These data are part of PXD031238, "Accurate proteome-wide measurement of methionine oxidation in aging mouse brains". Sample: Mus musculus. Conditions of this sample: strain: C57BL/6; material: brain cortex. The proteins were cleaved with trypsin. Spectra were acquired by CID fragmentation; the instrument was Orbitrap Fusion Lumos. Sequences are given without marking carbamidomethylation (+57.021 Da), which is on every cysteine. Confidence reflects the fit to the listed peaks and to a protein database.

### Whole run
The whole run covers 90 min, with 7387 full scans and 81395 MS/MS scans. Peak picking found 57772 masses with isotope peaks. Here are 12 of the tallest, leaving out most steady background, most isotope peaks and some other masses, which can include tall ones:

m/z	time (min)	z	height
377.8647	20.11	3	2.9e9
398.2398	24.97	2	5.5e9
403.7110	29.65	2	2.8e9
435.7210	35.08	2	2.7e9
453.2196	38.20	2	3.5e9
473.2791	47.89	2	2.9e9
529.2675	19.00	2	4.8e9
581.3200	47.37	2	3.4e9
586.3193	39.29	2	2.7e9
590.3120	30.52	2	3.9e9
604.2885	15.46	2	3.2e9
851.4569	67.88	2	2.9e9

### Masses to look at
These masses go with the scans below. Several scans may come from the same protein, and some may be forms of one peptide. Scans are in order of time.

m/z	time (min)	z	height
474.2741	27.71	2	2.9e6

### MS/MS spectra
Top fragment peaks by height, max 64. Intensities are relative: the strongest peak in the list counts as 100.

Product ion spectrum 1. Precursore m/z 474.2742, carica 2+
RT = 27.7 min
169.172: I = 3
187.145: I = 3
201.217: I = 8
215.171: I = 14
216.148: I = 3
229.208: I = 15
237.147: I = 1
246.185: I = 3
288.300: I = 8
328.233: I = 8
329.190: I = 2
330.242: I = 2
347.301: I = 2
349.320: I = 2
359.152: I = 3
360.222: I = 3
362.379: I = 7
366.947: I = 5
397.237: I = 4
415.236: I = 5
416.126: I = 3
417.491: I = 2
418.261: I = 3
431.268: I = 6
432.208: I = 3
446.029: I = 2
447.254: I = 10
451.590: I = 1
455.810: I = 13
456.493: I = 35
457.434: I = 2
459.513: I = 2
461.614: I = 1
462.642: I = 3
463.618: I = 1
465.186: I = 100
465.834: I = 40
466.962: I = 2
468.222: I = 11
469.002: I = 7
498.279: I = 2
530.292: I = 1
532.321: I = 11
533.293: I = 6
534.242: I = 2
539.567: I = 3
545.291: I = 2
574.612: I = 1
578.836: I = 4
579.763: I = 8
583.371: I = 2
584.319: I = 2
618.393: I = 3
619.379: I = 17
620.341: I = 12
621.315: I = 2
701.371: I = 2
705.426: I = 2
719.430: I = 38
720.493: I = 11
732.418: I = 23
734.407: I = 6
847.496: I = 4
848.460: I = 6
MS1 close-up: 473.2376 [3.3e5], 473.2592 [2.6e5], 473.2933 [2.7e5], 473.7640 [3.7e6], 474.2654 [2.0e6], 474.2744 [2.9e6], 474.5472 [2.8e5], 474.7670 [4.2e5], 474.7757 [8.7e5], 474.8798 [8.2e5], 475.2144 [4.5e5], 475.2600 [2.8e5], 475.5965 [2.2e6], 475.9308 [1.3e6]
Identified fragments: y7 at 719.43 | y8 at 848.46 | y6 at 618.39 | y7++ at 360.22 | y4 at 418.26 | b5 at 530.29
Matches: {"VETTVASLK": 0.90}

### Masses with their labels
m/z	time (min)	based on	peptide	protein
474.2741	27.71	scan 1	VETTVASLK	Tpd52l1